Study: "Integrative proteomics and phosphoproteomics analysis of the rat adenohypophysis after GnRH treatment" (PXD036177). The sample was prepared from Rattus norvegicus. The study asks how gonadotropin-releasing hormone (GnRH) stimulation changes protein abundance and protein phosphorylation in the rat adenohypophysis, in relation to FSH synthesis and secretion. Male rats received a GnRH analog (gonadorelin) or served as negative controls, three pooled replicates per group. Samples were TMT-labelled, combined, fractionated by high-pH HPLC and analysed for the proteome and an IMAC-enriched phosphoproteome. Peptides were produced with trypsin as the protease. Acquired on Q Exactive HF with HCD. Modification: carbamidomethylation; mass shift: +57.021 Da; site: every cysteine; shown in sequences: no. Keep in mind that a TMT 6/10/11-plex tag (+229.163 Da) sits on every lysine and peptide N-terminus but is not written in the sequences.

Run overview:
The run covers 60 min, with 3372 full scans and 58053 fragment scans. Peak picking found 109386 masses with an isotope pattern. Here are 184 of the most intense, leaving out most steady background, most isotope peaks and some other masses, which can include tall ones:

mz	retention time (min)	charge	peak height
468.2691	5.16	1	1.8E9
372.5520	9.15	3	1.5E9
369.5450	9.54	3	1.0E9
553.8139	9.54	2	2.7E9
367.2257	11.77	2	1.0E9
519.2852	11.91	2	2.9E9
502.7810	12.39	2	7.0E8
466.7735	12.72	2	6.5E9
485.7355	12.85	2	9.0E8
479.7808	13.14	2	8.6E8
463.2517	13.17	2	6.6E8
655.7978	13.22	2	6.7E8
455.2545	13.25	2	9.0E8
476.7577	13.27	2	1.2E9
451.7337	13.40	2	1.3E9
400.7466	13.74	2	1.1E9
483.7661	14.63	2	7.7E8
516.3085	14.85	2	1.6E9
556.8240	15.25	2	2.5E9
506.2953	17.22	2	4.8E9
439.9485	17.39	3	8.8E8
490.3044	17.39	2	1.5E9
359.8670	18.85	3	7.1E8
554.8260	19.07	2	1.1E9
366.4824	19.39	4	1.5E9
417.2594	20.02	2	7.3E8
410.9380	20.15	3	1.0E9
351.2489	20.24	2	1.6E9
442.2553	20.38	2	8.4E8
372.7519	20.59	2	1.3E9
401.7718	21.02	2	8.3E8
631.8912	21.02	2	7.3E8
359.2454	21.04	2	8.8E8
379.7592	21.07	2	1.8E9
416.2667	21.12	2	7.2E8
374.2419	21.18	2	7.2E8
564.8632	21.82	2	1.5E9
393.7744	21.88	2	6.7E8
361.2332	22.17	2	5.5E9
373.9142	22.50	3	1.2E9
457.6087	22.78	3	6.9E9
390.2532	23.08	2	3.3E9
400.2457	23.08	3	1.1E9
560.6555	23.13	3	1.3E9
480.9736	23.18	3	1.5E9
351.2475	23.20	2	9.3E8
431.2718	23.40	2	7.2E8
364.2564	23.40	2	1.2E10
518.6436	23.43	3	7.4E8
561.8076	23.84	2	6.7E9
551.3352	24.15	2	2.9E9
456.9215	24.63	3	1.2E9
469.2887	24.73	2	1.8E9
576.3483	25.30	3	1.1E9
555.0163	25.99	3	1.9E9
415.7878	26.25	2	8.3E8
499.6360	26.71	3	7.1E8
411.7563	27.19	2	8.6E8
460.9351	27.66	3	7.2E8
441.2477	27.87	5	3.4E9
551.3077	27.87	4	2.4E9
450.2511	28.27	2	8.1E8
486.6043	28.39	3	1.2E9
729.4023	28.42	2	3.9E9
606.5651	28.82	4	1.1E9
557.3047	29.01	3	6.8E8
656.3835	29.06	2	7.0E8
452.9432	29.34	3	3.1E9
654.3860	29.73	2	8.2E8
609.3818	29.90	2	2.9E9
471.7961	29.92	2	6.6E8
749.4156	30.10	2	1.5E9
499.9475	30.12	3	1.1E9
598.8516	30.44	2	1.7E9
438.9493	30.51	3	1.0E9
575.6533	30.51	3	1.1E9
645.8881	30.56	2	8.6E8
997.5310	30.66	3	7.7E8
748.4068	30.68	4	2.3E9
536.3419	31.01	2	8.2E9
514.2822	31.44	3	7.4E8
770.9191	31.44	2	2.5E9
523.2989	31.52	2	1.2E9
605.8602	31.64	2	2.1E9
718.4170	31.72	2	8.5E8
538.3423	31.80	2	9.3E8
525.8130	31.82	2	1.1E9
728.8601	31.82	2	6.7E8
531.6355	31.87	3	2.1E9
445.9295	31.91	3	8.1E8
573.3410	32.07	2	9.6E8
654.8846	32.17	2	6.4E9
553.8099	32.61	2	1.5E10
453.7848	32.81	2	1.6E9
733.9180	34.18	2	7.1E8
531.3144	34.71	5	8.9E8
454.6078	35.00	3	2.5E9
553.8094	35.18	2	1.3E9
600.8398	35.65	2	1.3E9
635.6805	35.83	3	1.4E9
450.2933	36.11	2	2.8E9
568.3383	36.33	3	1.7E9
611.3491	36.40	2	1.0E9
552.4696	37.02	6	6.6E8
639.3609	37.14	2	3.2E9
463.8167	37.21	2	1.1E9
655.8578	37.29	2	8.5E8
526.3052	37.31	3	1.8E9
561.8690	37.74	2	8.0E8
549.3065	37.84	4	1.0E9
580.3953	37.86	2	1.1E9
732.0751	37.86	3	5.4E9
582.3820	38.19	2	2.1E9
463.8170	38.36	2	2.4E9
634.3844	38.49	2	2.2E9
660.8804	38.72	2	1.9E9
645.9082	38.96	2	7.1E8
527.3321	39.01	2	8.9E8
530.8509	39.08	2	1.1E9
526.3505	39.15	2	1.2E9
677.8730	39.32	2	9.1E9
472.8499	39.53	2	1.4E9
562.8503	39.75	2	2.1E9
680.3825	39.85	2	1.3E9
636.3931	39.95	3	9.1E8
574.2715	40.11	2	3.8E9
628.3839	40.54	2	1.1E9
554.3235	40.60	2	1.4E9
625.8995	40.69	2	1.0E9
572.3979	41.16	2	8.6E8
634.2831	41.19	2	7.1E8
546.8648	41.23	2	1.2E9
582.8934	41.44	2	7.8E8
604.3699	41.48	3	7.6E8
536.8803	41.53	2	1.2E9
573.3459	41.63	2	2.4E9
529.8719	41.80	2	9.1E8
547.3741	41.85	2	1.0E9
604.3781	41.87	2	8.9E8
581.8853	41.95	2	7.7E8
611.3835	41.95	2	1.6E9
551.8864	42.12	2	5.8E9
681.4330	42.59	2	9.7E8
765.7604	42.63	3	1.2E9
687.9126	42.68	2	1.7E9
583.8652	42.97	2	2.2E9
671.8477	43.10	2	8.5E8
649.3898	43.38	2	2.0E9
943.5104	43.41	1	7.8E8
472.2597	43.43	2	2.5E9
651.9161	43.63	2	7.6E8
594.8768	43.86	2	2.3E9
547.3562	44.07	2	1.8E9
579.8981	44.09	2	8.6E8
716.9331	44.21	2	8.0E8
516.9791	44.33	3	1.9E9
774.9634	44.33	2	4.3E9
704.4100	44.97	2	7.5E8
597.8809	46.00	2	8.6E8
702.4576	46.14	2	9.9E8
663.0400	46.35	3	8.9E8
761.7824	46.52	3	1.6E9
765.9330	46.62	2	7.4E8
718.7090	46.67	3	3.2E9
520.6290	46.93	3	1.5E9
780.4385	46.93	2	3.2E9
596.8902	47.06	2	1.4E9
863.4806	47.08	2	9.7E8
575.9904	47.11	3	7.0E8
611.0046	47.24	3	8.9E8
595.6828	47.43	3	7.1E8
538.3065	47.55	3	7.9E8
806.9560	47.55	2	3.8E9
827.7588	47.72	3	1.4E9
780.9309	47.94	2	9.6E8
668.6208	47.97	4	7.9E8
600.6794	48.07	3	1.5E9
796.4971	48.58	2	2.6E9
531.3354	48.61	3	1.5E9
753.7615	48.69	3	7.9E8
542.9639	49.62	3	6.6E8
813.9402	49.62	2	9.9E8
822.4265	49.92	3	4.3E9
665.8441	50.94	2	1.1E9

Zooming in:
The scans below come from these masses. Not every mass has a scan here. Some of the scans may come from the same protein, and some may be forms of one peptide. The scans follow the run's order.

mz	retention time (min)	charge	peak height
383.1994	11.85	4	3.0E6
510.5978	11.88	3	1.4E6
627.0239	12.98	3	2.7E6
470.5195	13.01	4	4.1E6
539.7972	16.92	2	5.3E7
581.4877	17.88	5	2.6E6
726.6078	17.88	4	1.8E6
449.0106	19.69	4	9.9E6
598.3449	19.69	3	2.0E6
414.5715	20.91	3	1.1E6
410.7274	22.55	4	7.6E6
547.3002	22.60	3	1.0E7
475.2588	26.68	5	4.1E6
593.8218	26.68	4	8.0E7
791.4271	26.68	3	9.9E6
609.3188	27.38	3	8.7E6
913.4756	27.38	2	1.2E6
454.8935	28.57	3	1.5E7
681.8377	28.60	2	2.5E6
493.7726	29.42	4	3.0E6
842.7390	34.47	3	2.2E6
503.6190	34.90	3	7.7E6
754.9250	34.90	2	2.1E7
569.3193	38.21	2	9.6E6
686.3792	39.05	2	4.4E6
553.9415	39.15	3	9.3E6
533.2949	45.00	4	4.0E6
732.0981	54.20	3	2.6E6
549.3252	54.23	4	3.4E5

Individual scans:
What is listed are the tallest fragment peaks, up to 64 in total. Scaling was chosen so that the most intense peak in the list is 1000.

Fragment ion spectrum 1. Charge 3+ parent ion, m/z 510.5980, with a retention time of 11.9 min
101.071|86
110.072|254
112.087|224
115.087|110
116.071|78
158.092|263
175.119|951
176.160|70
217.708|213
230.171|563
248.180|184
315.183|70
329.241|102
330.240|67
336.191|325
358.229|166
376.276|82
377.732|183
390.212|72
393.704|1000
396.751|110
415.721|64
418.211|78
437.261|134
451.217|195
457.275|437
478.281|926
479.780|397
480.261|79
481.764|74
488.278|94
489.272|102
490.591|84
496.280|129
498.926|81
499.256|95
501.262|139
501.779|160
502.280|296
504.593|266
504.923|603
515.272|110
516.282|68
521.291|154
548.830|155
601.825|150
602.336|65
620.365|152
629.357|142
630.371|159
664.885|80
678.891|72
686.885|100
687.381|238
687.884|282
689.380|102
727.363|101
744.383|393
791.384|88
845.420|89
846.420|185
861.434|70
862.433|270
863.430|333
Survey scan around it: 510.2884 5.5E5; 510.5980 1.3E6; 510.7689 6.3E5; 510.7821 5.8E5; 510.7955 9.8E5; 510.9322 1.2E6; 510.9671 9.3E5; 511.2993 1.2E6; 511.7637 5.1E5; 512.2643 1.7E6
Ions assigned: imm(R-NH3) 112.087, y1-NH3 158.092, y1 175.119, tag ion 230.171, b4^2+ 315.183, y5^2+ 336.191, y6^2+ 393.704, y7^2+ 451.217, b7-H2O^2+ 499.256, parent-H2O^3+ 504.593, parent-NH3^3+ 504.923, y4 515.272, b4 629.357, b5-NH3 727.363, b5 744.383
Putative peptide: RGADDDRGPWR
Estimated probability: 99%
From: Eukaryotic translation initiation factor 3 subunit A (Eif3a, Q1JU68)

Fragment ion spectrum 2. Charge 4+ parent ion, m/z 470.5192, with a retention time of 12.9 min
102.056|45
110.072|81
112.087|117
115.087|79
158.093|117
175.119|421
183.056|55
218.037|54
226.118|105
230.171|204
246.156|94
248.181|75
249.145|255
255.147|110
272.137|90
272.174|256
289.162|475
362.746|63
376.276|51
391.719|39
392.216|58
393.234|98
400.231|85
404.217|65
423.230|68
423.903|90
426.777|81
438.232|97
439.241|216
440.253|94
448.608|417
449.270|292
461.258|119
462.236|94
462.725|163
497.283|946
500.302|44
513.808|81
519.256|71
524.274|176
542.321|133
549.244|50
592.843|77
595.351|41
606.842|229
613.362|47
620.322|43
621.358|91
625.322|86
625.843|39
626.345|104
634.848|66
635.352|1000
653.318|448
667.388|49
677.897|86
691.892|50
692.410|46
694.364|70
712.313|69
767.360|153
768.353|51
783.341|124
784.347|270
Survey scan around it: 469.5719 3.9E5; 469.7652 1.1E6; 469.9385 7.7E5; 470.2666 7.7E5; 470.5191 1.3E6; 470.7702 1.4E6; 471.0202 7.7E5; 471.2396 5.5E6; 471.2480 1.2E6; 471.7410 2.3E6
Ions assigned: imm(E) 102.056, imm(H) 110.072, imm(R-NH3) 112.087, y1-NH3 158.093, y1 175.119, PQ internal 226.118, tag ion 230.171, y4^2+ 249.145, y2-NH3 255.147, y2 272.174, b2^2+ 362.746, y3 400.231, b8^3+ 423.903, b3^2+ 426.777, y9-NH3^2+ 462.236, y4 497.283, b5^2+ 513.808, b6^2+ 542.321, b7^2+ 606.842, b8-H2O^2+ 626.345, b8^2+ 635.352, y6 667.388, b9^2+ 691.892
Putative peptide: KHQSSGEGLPQPR
Estimated probability: 99%
From: Neural proliferation differentiation and control protein 1 (Npdc1, F7EWX9)

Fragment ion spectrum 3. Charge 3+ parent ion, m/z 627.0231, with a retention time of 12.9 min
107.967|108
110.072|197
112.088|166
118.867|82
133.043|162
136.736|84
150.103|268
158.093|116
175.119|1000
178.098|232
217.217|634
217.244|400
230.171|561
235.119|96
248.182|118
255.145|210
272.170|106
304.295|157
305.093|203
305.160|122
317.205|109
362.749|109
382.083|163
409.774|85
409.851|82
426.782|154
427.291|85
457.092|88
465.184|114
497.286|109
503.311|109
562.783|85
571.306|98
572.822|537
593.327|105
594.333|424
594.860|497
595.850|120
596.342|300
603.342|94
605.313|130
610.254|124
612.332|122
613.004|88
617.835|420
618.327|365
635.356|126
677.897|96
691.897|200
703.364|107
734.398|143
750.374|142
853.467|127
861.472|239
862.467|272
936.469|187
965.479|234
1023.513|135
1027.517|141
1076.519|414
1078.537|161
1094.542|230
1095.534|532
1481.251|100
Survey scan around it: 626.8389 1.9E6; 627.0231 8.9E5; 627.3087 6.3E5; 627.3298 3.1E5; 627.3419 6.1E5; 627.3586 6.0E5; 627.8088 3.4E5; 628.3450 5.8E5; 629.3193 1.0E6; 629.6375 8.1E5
The same neutral mass as scan 2, at another charge and at about the same time. The peaks in common include scan 2's b2^2+, b3^2+, b8^2+, b9^2+, y1, y2 and y4.
Ions assigned: imm(H) 110.072, imm(R-NH3) 112.088, y1-NH3 158.093, y1 175.119, tag ion 230.171, y2-NH3 255.145, y2 272.170, b2^2+ 362.749, b3^2+ 426.782, y4 497.286, b8^2+ 635.356, b9^2+ 691.897, y8 853.467, y10 1027.517
Putative peptide: KHQSSGEGLPQPR
Estimated probability: 99%
From: Neural proliferation differentiation and control protein 1 (Npdc1, F7EWX9)

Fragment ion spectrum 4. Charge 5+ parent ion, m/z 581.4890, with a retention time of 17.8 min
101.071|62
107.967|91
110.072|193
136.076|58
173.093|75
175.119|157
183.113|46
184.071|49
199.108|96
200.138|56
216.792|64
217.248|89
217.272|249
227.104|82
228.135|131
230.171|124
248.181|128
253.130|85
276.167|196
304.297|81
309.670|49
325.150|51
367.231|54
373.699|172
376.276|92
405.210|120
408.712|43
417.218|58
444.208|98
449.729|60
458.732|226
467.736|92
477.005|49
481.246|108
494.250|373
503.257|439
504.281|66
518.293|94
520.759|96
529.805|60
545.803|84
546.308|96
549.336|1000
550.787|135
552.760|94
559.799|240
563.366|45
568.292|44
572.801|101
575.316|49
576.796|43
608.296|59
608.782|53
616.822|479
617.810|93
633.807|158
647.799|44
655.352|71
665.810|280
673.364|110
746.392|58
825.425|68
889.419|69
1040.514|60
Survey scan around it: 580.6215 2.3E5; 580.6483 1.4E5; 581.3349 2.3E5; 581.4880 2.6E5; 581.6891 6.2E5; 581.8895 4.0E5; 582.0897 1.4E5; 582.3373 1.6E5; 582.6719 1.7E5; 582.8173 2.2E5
Ions assigned: imm(Q) 101.071, imm(H) 110.072, TA internal 173.093, y1 175.119, PE-CO internal 199.108, IN-CO internal 200.138, PE internal 227.104, IN internal 228.135, tag ion 230.171, y2 276.167, b3^2+ 309.670, b1 367.231, b4^2+ 373.699, y3 405.210, b5^2+ 417.218, y11^3+ 444.208, b6-H2O^2+ 458.732, b6^2+ 467.736, b7-H2O^2+ 494.250, b7^2+ 503.257, y4 518.293, y9-CH4SO^2+ 520.759, b8-H2O^2+ 550.787, y9^2+ 552.760, b8^2+ 559.799, b9^2+ 616.822, y11-CH4SO^2+ 633.807, y5 655.352, y11^2+ 665.810, b10^2+ 673.364, b4 746.392, y7-CH4SO 825.425, y7 889.419, y9-CH4SO 1040.514
Putative peptide: HHNQSTAINLNNPESQSM[+15.9949]HLETR
Estimated probability: 99%
From: Eukaryotic translation initiation factor 3 subunit A (Eif3a, Q1JU68)

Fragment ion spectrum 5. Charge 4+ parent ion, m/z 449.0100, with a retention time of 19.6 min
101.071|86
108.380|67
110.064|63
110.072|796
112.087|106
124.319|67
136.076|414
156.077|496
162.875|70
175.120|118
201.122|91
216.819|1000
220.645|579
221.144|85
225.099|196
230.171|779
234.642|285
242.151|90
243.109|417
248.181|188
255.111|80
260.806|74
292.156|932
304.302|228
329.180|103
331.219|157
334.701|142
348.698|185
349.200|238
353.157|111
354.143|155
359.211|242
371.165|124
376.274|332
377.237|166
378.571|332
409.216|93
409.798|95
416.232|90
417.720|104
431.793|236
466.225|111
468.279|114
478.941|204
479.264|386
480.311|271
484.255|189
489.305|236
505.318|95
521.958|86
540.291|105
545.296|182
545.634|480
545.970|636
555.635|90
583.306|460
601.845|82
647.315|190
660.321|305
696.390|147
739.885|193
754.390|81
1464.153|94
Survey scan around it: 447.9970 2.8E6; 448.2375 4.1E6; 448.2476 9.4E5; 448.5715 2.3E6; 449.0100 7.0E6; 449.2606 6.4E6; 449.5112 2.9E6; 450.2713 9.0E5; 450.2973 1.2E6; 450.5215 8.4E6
Ions assigned: imm(R-NH3) 112.087, tag ion 230.171, a1 331.219, b1 359.211, y1 376.274, y5^3+ 378.571, y3^2+ 431.793, b5^2+ 466.225, y7^3+ 478.941, y4^2+ 489.305, y2 505.318, b2 545.296, b3 660.321
Putative peptide: EWDRDKEK
Estimated probability: 99%
From: Eukaryotic translation initiation factor 3 subunit A (Eif3a, Q1JU68)

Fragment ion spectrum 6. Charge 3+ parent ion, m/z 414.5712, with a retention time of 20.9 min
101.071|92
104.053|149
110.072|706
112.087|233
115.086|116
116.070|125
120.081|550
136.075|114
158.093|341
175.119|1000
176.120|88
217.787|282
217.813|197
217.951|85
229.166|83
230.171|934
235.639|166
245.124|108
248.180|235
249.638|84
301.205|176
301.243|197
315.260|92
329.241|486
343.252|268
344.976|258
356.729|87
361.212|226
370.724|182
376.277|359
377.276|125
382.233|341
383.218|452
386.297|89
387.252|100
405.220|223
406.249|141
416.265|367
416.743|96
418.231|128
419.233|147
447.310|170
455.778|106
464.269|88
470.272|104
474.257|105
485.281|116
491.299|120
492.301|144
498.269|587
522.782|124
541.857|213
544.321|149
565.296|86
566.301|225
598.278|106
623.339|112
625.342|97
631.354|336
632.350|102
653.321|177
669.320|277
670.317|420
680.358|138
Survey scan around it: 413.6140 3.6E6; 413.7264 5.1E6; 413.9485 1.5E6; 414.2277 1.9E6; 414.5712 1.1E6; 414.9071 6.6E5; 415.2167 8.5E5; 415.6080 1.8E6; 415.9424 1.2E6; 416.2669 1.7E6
Ions assigned: imm(Q) 101.071, imm(M) 104.053, imm(H) 110.072, imm(R-NH3) 112.087, y1-NH3 158.093, y1 175.119, tag ion 230.171, b2^2+ 249.638, b1 361.212, b5-NH3^2+ 405.220, y3 416.265, b6^2+ 470.272, b2 498.269, y4 544.321, y5 631.354
Putative peptide: MHLSQIQR
Estimated probability: 99%
From: Eukaryotic translation initiation factor 3 subunit A (Eif3a, Q1JU68)

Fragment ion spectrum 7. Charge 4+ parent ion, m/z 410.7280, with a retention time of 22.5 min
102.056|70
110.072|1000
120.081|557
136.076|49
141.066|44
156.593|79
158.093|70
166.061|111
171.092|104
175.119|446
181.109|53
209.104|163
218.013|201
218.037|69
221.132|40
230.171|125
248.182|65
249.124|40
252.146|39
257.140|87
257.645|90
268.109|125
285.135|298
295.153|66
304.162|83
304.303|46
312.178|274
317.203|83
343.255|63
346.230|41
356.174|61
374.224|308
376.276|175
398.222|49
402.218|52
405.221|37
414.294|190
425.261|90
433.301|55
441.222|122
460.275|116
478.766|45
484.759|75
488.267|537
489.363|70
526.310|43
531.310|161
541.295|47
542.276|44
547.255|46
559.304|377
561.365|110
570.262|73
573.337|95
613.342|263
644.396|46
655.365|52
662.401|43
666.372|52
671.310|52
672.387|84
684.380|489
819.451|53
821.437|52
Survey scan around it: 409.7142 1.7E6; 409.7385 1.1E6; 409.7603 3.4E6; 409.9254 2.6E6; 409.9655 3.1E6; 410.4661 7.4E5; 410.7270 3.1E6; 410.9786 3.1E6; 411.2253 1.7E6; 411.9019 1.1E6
Ions assigned: imm(H) 110.072, imm(F) 120.081, y2^2+ 156.593, y1-NH3 158.093, y1 175.119, HA-CO internal 181.109, HA internal 209.104, tag ion 230.171, FH-CO internal 257.140, FH internal 285.135, y2-NH3 295.153, y2 312.178, b1 317.203, a2 346.230, FHA internal 356.174, b2 374.224, LFH internal 398.222, y7-H2O^2+ 402.218, y3 425.261, a3 460.275, b7^2+ 478.766, y8^2+ 484.759, b3 488.267, y4 526.310, a4 531.310, y9^2+ 541.295, b4-NH3 542.276, b4 559.304, y5 613.342, a5 644.396, b5-NH3 655.365, y6-H2O 666.372, b5 672.387, y6 684.380, b6 819.451, y7 821.437
Putative peptide: SGNALFHASTLHR
Estimated probability: 99%
From: Eukaryotic translation initiation factor 3 subunit A (Eif3a, Q1JU68)

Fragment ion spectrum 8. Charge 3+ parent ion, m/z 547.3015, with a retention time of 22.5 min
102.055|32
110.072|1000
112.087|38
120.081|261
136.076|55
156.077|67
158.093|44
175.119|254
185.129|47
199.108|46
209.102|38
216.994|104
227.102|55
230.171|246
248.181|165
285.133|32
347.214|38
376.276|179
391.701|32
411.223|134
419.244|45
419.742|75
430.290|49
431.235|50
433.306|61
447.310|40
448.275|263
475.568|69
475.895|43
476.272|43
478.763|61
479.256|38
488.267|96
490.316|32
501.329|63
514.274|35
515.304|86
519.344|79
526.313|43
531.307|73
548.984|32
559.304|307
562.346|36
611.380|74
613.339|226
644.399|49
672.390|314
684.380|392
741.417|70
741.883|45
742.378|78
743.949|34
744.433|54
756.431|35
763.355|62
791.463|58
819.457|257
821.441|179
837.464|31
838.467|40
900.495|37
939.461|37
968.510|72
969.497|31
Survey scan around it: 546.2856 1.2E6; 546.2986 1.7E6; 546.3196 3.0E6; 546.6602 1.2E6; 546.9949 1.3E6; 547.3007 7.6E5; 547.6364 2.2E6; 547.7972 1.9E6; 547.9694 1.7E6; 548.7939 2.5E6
The same neutral mass as scan 7, at another charge and at about the same time. The peaks in common include scan 7's b5, b6, b7^2+, y1, y4, y5, y6 and y7.
Ions assigned: imm(H) 110.072, imm(R-NH3) 112.087, imm(F) 120.081, y1-NH3 158.093, y1 175.119, AL internal 185.129, HA internal 209.102, tag ion 230.171, FH internal 285.133, y7^2+ 411.223, b7^2+ 478.763, b3 488.267, y4 526.313, a4 531.307, b4 559.304, y5 613.339, b5 672.390, y6 684.380, a6 791.463, b6 819.457, y7 821.441, y8 968.510
Putative peptide: SGNALFHASTLHR
Estimated probability: 99%
From: Eukaryotic translation initiation factor 3 subunit A (Eif3a, Q1JU68)

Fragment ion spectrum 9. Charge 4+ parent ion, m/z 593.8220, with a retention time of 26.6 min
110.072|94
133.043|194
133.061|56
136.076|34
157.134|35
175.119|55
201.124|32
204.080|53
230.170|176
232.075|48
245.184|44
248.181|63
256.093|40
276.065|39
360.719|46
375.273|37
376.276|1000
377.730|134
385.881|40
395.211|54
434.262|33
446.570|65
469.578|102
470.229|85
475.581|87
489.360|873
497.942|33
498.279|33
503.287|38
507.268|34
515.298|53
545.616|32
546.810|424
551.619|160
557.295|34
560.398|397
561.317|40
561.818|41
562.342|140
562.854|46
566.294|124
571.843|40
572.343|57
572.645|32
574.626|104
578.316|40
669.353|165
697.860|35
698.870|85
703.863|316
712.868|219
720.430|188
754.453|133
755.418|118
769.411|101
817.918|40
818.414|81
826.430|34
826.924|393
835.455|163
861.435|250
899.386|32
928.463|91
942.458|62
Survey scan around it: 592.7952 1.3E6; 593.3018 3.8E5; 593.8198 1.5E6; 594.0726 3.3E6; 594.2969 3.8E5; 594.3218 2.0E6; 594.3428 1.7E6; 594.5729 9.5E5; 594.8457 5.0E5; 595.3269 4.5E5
Ions assigned: imm(C(cam)) 133.043, SL internal 201.124, CA-CO internal 204.080, tag ion 230.170, CA internal 232.075, y2^2+ 245.184, DC internal 276.065, y4^2+ 360.719, y1 376.276, b4^2+ 377.730, b8^3+ 395.211, b10^3+ 446.570, b11^3+ 475.581, y2 489.360, b13^3+ 551.619, y3 560.398, b10^2+ 669.353, b11-H2O^2+ 703.863, b11^2+ 712.868, y4 720.430, b4 754.453, b12^2+ 769.411, b13-H2O^2+ 817.918, b13^2+ 826.924, y5 835.455, b15^2+ 942.458
Putative peptide: RRPDAPTCPGSLDCALK
Estimated probability: 99%
From: Neural proliferation differentiation and control protein 1 (Npdc1, F7EWX9)

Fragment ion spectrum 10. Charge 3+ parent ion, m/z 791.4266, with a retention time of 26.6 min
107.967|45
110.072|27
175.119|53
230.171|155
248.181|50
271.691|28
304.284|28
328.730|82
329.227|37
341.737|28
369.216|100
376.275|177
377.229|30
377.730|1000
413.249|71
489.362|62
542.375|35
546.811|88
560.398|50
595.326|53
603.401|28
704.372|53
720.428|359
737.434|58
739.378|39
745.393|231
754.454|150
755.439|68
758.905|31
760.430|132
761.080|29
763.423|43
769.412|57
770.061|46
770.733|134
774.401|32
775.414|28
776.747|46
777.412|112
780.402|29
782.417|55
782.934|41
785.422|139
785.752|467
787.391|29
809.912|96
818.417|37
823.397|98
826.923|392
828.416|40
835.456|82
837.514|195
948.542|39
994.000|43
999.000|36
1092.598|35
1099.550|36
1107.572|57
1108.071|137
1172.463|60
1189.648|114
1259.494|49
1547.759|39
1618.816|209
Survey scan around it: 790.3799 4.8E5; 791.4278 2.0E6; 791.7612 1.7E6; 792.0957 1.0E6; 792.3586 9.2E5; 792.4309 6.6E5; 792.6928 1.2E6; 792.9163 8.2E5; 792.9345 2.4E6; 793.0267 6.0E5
Same neutral mass as scan 9, at another charge and at about the same time. Shared peaks include that scan's b4^2+, b12^2+, b13^2+, y1, y2, y3, y4 and y5.
Ions assigned: tag ion 230.171, b2^2+ 271.691, b4-NH3^2+ 369.216, y1 376.275, b4^2+ 377.730, b5^2+ 413.249, y2 489.362, b2 542.375, y3 560.398, y9^2+ 595.326, y4 720.428, b4 754.454, b12^2+ 769.412, parent-H2O^3+ 785.422, parent-NH3^3+ 785.752, y13^2+ 809.912, b13^2+ 826.923, y5 835.456, y6 948.542, y16^2+ 994.000, b16^2+ 999.000, y8 1092.598, y9 1189.648, y13 1618.816
Putative peptide: RRPDAPTCPGSLDCALK
Estimated probability: 99%
From: Neural proliferation differentiation and control protein 1 (Npdc1, F7EWX9)

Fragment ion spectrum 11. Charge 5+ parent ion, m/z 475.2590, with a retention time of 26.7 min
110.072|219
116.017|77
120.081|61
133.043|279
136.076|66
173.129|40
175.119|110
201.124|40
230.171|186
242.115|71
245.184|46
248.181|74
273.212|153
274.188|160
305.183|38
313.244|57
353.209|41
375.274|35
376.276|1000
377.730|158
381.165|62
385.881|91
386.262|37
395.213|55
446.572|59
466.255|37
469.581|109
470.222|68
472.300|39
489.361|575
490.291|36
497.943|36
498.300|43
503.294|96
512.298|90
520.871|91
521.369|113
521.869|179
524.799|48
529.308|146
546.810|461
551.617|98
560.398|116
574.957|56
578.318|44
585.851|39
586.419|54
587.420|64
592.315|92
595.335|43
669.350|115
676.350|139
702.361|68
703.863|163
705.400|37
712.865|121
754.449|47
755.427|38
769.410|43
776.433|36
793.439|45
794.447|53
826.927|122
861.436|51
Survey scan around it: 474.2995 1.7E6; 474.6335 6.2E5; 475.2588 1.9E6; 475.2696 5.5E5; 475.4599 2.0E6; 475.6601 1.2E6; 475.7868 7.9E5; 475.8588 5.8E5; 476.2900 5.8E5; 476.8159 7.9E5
Same neutral mass as scan 9, at another charge and at about the same time. Shared peaks include that scan's b11^2+, b12^2+, b13^2+, b13^3+, y1, y2, y2^2+ and y3.
Ions assigned: imm(C(cam)) 133.043, SL-CO internal 173.129, SL internal 201.124, tag ion 230.171, PGS internal 242.115, y2^2+ 245.184, y1 376.276, b4^2+ 377.730, b8^3+ 395.213, b10^3+ 446.572, y6-NH3^2+ 466.255, PGSLD internal 470.222, y2 489.361, b7-H2O^2+ 503.294, b7^2+ 512.298, y8^2+ 546.810, b13^3+ 551.617, y3 560.398, b8^2+ 592.315, y9^2+ 595.335, b10^2+ 669.350, b11-H2O^2+ 703.863, b11^2+ 712.865, b4 754.449, b12^2+ 769.410, b13^2+ 826.927
Putative peptide: RRPDAPTCPGSLDCALK
Estimated probability: 99%
From: Neural proliferation differentiation and control protein 1 (Npdc1, F7EWX9)

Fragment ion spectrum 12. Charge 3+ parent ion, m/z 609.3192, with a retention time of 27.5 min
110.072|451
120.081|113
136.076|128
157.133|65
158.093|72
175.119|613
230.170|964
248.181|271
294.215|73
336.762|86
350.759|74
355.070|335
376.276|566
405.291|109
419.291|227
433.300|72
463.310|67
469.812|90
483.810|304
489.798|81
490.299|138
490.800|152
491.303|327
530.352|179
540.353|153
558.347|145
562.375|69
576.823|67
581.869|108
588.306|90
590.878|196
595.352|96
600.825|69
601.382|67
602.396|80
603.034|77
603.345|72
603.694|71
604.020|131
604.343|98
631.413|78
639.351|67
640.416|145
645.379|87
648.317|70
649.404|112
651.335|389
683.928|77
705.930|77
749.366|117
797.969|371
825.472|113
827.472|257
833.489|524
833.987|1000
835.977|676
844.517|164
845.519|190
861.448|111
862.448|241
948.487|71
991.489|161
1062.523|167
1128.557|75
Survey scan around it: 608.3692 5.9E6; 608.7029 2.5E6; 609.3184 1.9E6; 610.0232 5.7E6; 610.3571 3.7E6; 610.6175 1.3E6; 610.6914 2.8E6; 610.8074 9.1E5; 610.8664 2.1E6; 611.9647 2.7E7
Ions assigned: tag ion 230.170, y1 376.276, y2 491.303, a3 530.352, b3 558.347, b4 645.379, y3 651.335, b6 861.448, b7 948.487, b8 1062.523
Putative peptide: LSQSTDSNLCDK
Estimated probability: 99%
From: Armadillo repeat-containing protein 8 (Armc8, F1M943)

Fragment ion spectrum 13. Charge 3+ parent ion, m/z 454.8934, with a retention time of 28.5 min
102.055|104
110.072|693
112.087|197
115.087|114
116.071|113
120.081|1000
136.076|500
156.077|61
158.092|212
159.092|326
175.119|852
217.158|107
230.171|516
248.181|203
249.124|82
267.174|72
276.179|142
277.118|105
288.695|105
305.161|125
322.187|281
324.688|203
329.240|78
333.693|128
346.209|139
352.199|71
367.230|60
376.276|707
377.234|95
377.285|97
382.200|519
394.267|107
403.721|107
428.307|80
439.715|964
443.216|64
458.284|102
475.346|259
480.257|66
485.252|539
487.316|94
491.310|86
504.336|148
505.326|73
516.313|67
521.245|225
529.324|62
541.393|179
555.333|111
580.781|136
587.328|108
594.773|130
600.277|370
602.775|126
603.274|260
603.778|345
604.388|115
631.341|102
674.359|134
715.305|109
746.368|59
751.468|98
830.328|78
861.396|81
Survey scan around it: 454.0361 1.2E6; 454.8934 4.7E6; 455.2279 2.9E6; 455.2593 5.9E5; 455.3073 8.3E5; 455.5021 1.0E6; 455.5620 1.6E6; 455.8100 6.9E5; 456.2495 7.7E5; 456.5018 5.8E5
Ions assigned: imm(R-NH3) 112.087, imm(F) 120.081, imm(Y) 136.076, y1-NH3 158.092, y1 175.119, tag ion 230.171, b2^2+ 267.174, y2-NH3 305.161, y2 322.187, b3^2+ 324.688, b1 377.234, b4^2+ 382.200, b5^2+ 439.715, y3 485.252, b2-NH3 516.313, b6^2+ 521.245, b7^2+ 594.773, y4 600.277, b3-NH3 631.341, y5 715.305, b4-NH3 746.368, y6 830.328, b5-NH3 861.396
Putative peptide: FRDDDYFR
Estimated probability: 99%
From: Testican-1 (Spock1, A0A8I6A6U2)

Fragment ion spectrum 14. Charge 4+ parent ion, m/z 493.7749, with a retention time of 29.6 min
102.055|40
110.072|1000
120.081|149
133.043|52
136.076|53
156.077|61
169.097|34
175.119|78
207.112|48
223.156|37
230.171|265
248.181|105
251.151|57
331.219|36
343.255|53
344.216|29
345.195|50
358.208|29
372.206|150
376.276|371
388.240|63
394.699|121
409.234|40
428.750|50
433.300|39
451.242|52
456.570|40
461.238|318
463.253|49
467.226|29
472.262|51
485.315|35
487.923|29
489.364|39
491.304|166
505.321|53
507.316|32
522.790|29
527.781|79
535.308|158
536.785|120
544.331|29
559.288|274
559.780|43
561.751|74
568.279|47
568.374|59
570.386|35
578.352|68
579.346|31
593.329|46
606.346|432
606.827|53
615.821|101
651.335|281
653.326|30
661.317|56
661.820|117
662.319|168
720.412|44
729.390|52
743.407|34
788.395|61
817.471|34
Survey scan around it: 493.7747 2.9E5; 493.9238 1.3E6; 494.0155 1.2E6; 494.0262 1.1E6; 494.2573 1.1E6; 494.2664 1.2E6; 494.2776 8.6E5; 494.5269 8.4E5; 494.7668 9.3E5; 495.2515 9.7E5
Ions assigned: none made
Putative peptide: no reliable match

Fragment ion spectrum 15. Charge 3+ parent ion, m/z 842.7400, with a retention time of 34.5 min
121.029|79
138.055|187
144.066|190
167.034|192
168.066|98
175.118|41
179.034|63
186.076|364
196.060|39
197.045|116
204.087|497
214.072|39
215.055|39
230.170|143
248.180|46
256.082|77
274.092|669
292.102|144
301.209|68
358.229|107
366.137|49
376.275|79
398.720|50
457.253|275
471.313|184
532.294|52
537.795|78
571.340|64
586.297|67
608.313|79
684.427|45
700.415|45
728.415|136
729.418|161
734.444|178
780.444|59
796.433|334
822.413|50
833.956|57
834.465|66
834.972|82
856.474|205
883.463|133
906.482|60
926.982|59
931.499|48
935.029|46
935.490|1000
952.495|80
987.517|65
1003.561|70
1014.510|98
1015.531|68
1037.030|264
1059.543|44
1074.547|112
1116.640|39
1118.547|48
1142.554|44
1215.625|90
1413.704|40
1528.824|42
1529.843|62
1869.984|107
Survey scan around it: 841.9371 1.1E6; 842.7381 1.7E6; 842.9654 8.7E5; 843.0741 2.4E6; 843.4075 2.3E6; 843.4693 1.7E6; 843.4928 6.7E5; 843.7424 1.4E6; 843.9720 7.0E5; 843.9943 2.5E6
Ions assigned: ox HexNAc fragment 138.055, ox HexNAc fragment 144.066, ox HexNAc-2H2O 168.066, y1 175.118, ox HexNAc-H2O 186.076, ox HexNAc 204.087, tag ion 230.170, ox NeuAc-H2O 274.092, ox NeuAc 292.102, b1 301.209, ox HexHexNAc 366.137, y7^2+ 398.720, y4 457.253, b4 532.294, y5 586.297, b6 728.415, y7 796.433, b7 856.474, y8 883.463, Y0^2+ 935.490, b8 987.517, y9 1014.510, Y1^2+ 1037.030, b9 1074.547, y10 1142.554, Y0 1869.984
Putative peptide: ASSGPVQMSPLEPQGR plus O-linked sugar of composition HexNAc1Hex1NeuAc1 (+656.228 Da), site not determined
Estimated probability: 90%
From: Neural proliferation differentiation and control protein 1 (Npdc1, F7EWX9)

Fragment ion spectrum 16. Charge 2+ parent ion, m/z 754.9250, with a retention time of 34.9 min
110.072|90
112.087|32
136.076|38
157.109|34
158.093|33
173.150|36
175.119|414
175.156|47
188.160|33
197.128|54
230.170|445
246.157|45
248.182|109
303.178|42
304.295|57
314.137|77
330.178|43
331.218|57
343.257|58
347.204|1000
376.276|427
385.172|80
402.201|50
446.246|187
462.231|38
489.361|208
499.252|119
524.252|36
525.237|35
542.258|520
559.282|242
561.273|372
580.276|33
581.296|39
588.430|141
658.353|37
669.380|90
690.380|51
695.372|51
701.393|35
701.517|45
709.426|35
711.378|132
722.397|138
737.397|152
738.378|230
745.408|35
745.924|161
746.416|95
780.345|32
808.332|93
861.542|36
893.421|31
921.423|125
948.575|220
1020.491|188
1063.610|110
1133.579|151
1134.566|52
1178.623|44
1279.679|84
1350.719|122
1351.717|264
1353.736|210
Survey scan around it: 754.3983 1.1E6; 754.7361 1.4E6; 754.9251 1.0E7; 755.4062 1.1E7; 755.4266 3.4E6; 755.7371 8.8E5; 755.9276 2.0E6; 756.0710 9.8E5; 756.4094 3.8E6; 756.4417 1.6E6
Ions assigned: tag ion 230.170, b1 331.218, y1 376.276, b2 446.246, y2 489.361, b3 561.273, y3 588.430, y4 701.517, parent-H2O^2+ 745.924, parent-NH3^2+ 746.416, a5 780.345, b5 808.332, y5 861.542, a6 893.421, b6 921.423, y6 948.575, b7 1020.491, y7 1063.610, b8 1133.579, y8 1178.623
Putative peptide: TDDSCIVLK
Estimated probability: 99%
From: Armadillo repeat-containing protein 8 (Armc8, F1M943)

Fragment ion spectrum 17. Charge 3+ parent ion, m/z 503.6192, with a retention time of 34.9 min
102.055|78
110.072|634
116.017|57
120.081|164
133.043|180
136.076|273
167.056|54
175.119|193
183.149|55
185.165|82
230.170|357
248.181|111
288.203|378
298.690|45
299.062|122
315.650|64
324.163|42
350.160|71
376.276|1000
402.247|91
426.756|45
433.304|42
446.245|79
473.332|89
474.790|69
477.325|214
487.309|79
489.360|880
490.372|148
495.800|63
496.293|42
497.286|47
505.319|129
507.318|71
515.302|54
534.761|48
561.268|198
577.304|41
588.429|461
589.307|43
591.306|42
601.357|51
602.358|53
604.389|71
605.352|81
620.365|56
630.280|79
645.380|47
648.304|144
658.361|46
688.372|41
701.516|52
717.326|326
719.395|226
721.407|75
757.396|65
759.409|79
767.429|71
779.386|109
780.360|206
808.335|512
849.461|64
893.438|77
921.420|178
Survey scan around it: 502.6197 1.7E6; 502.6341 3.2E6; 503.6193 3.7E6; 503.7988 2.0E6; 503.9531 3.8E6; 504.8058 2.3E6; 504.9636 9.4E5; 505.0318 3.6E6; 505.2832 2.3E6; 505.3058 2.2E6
Same neutral mass as scan 16, at another charge and at about the same time. The peaks in common include that scan's b2, b3, b5, b6, y1, y2, y3 and y4.
Ions assigned: imm(C(cam)) 133.043, tag ion 230.170, y1 376.276, b2 446.245, y6^2+ 474.790, y2 489.360, b3 561.268, y3 588.429, b4 648.304, y4 701.516, b5 808.335, b6 921.420
Putative peptide: TDDSCIVLK
Estimated probability: 99%
From: Armadillo repeat-containing protein 8 (Armc8, F1M943)

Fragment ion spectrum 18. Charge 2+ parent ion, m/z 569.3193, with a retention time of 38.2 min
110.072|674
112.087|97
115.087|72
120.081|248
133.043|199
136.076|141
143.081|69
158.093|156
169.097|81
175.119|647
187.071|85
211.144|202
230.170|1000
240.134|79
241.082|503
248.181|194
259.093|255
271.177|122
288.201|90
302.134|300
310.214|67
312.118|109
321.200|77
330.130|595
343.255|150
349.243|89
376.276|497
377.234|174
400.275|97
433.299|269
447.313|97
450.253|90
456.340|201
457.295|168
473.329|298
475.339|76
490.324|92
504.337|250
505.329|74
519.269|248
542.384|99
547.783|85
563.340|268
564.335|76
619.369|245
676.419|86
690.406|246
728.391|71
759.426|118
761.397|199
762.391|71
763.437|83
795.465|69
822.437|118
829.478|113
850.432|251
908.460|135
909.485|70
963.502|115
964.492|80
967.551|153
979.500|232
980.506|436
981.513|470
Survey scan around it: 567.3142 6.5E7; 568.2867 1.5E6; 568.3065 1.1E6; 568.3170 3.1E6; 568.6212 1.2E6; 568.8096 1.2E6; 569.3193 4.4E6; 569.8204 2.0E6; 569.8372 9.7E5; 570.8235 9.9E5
Ions assigned: imm(R-NH3) 112.087, imm(F) 120.081, imm(C(cam)) 133.043, y1-NH3 158.093, y1 175.119, tag ion 230.170, y2-NH3 271.177, y2 288.201, a1 349.243, b1 377.234, b2 490.324, y4 519.269, b3 619.369, b4 690.406, y6 761.397, a5 822.437, b5 850.432, b6 963.502
Putative peptide: FIEACLR
Estimated probability: 99%
From: Armadillo repeat-containing protein 8 (Armc8, F1M943)
Probable co-eluting peptide: VAYISFGPHAGK, 3+, precursor 569.00. Ions: y1 376.276, b2 400.275, y2 433.299, y3 504.337, b3 563.340, b4 676.419, y6 795.465, b7 967.551

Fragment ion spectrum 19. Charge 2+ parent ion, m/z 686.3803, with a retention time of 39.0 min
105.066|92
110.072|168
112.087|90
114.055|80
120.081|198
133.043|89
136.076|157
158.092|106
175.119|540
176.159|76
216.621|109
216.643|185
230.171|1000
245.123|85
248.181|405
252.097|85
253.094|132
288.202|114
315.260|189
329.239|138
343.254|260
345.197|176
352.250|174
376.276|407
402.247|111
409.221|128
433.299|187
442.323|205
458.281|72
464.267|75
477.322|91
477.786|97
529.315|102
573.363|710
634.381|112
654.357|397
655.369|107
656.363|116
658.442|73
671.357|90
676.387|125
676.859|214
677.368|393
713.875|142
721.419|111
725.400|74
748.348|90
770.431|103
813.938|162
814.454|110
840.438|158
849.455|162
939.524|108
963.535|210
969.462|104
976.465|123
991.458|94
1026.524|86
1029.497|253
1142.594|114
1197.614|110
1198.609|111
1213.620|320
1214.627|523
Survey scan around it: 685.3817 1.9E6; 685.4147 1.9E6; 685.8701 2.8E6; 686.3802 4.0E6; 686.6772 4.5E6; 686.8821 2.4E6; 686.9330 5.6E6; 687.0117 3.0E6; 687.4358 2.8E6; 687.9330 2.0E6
Ions assigned: imm(R-NH3) 112.087, imm(F) 120.081, imm(Y) 136.076, y1-NH3 158.092, y1 175.119, tag ion 230.171, y2-NH3 245.123, a1 315.260, b1 343.254, y3 409.221, b3 634.381, parent-H2O^2+ 677.368, b4 721.419, b6 963.535, y8 1029.497, b8 1197.614, b8 iso1 1198.609
Putative peptide: IYQSIEFSR
Estimated probability: 95%
From: Eukaryotic translation initiation factor 3 subunit A (Eif3a, Q1JU68)

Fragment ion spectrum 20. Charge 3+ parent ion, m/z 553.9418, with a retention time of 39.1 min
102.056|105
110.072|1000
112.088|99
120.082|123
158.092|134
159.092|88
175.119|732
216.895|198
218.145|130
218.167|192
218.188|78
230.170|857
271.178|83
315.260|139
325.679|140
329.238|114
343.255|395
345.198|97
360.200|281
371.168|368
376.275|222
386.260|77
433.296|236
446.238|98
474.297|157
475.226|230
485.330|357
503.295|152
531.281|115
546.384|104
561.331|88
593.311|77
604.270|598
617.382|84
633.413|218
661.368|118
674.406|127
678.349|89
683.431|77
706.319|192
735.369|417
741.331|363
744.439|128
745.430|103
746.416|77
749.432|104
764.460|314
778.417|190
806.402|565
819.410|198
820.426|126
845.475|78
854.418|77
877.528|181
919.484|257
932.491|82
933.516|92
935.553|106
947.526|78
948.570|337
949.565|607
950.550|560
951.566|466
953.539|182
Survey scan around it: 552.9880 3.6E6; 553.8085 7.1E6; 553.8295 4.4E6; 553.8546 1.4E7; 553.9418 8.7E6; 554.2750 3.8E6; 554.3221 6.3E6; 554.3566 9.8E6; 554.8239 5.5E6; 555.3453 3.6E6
Ions assigned: imm(E) 102.056, imm(H) 110.072, imm(R-NH3) 112.088, imm(F) 120.082, y1-NH3 158.092, imm(W) 159.092, y1 175.119, tag ion 230.170, b1 345.198, y3 360.200, y6^2+ 371.168, y4 475.226, b2 531.281, y5 604.270, b3 678.349, b4 735.369, y6 741.331, b5 806.402, y7 854.418, b6 919.484
Putative peptide: DWFGALHEDANR
Estimated probability: 99%
From: Testican-1 (Spock1, A0A8I6A6U2)
Probable co-eluting peptide: VGVPTETGALTLNR, 3+, precursor 552.99. Ions: b2 386.260, b3 485.330, y4 503.295, b5 683.431, y7 744.439

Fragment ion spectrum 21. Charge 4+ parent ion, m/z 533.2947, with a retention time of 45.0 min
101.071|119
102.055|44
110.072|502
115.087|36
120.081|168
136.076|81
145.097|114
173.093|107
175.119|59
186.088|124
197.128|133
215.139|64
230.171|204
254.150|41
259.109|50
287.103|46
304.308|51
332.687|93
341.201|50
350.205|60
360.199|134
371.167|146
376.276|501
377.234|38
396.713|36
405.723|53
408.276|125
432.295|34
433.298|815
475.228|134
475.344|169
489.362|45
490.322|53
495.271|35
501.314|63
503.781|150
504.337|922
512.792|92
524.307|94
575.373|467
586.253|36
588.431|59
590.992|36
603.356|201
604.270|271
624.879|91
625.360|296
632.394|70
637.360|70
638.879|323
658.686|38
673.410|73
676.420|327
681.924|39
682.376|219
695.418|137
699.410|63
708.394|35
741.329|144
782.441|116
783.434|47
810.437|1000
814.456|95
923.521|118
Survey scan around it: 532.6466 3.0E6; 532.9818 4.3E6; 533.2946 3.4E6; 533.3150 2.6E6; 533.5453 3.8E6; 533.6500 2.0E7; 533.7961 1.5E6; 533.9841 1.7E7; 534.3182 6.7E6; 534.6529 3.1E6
Compared with scan 20, the neutral mass is about 470.35 Da heavier. Shared peaks include that scan's y1, y3, y4, y5, y6 and y6^2+.
Ions assigned: imm(E) 102.055, imm(H) 110.072, imm(F) 120.081, y1 175.119, tag ion 230.171, y3 360.199, y6^2+ 371.167, b3^2+ 408.276, y4 475.228, b4^2+ 501.314, y5-H2O 586.253, b11^3+ 590.992, b6^2+ 603.356, y5 604.270, b7^2+ 638.879, b8^2+ 695.418, y6 741.329
Putative peptide: LKDWFGALHEDANR
Estimated probability: 99%
From: Testican-1 (Spock1, A0A8I6A6U2)

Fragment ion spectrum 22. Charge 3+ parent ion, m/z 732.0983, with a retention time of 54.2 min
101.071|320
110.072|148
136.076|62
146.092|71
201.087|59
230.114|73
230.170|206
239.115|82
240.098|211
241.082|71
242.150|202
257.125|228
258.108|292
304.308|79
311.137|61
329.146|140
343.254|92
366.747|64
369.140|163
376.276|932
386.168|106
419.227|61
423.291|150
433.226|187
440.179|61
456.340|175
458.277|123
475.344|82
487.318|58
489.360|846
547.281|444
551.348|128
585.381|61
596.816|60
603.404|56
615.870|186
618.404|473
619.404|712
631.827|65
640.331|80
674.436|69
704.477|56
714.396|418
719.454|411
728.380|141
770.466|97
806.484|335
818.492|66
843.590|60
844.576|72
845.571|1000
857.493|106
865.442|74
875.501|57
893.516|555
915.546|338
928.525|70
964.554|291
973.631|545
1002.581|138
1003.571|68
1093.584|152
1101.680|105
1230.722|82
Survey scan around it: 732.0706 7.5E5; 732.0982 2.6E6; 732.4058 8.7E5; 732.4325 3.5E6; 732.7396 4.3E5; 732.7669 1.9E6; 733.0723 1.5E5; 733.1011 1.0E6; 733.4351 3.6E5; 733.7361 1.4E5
Ions assigned: imm(Q) 101.071, imm(Y) 136.076, EA internal 201.087, QE-CO internal 230.114, tag ion 230.170, QE-H2O internal 240.098, LQ internal 242.150, QQ internal 257.125, QE internal 258.108, QEA-H2O internal 311.137, QEA internal 329.146, b1 343.254, y1 376.276, QQE internal 386.168, b2 456.340, y2 489.360, y3 618.404, b3 619.404, y4 719.454, y5 806.484, b5 845.571, y6-H2O 875.501, y6 893.516, y7 964.554, b6 973.631, b7 1101.680, b8 1230.722
Putative peptide: LLYLLQQEASSTELK
Estimated probability: 99%
From: Armadillo repeat-containing protein 8 (Armc8, F1M943)
Probable co-eluting peptide: TYFSHIDVSPGSAQVK, 3+, precursor 732.07. Ions: y2 475.344, y3 603.404, y4 674.436, b4 728.380, y6 818.492, b5 865.442, y7 915.546, y8 1002.581

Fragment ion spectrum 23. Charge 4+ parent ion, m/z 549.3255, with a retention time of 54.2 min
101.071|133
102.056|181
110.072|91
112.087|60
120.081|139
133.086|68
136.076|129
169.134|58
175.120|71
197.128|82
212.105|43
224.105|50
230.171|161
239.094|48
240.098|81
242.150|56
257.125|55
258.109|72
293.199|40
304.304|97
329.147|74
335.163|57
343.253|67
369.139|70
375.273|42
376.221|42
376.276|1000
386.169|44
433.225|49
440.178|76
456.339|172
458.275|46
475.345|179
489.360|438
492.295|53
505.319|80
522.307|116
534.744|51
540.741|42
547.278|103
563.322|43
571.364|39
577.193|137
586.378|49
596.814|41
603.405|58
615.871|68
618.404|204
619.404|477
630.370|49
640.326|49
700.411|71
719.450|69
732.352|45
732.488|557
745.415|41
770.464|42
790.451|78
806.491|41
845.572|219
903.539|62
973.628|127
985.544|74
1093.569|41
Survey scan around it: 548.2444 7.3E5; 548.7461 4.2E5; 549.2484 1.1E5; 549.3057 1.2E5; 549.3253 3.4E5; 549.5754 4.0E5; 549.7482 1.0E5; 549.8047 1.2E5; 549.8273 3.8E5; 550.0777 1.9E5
The same neutral mass as scan 22, in a different charge state and at about the same time. The peaks in common include scan 22's b3, b5, b6, y1, y2, y3, y4 and y5.
Ions assigned: imm(Q) 101.071, imm(E) 102.056, imm(Y) 136.076, tag ion 230.171, QE-H2O internal 240.098, LQ internal 242.150, QQ internal 257.125, QE internal 258.109, QEA internal 329.147, b1 343.253, y1 376.276, QQE internal 386.169, b2 456.339, y2 489.360, y3 618.404, b3 619.404, y4 719.450, b4 732.488, y5 806.491, b5 845.572, b6 973.628
Putative peptide: LLYLLQQEASSTELK
Estimated probability: 99%
From: Armadillo repeat-containing protein 8 (Armc8, F1M943)

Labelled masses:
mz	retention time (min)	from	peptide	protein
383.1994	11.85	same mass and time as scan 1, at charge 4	RGADDDRGPWR	Eif3a
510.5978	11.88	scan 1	RGADDDRGPWR	Eif3a
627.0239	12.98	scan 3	KHQSSGEGLPQPR	Npdc1
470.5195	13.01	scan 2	KHQSSGEGLPQPR	Npdc1
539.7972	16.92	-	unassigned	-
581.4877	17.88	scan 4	HHNQSTAINLNNPESQSM[+15.9949]HLETR	Eif3a
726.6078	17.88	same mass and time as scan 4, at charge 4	HHNQSTAINLNNPESQSM[+15.9949]HLETR	Eif3a
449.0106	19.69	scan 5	EWDRDKEK	Eif3a
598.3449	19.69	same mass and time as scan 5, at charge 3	EWDRDKEK	Eif3a
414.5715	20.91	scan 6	MHLSQIQR	Eif3a
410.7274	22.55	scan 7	SGNALFHASTLHR	Eif3a
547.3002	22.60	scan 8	SGNALFHASTLHR	Eif3a
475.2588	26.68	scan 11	RRPDAPTCPGSLDCALK	Npdc1
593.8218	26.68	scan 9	RRPDAPTCPGSLDCALK	Npdc1
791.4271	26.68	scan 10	RRPDAPTCPGSLDCALK	Npdc1
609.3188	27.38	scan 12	LSQSTDSNLCDK	Armc8
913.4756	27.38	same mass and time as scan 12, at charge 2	LSQSTDSNLCDK	Armc8
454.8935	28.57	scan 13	FRDDDYFR	Spock1
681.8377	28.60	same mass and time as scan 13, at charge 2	FRDDDYFR	Spock1
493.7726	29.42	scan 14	unassigned	-
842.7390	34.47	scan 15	ASSGPVQMSPLEPQGR plus O-linked sugar of composition HexNAc1Hex1NeuAc1 (+656.228 Da), site not determined	Npdc1
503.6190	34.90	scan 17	TDDSCIVLK	Armc8
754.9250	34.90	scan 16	TDDSCIVLK	Armc8
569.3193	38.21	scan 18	FIEACLR	Armc8
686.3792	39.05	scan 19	IYQSIEFSR	Eif3a
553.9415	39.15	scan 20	DWFGALHEDANR	Spock1
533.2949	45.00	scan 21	LKDWFGALHEDANR	Spock1
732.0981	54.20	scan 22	LLYLLQQEASSTELK	Armc8
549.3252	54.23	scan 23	LLYLLQQEASSTELK	Armc8

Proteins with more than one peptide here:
- Scans 1, 4, 5, 6, 7, 8 and 19: 6 peptides of Eukaryotic translation initiation factor 3 subunit A (Eif3a, Q1JU68). These scans cover residues 203-233, 286-298, 446-454, 1111-1121 and 1173-1180 of its 1354 residues.
- Scans 2, 3, 9, 10, 11 and 15: 3 peptides of Neural proliferation differentiation and control protein 1 (Npdc1, F7EWX9). These scans cover residues 35-51, 82-94 and 169-184 of its 373 residues.
- Scans 12, 16, 17, 18, 22 and 23: 4 peptides of Armadillo repeat-containing protein 8 (Armc8, F1M943). These scans cover residues 66-80, 121-127, 271-279 and 652-663 of its 673 residues.
- Scans 13, 20 and 21: 3 peptides of Testican-1 (Spock1, A0A8I6A6U2). These scans cover residues 60-67 and 246-259 of its 475 residues.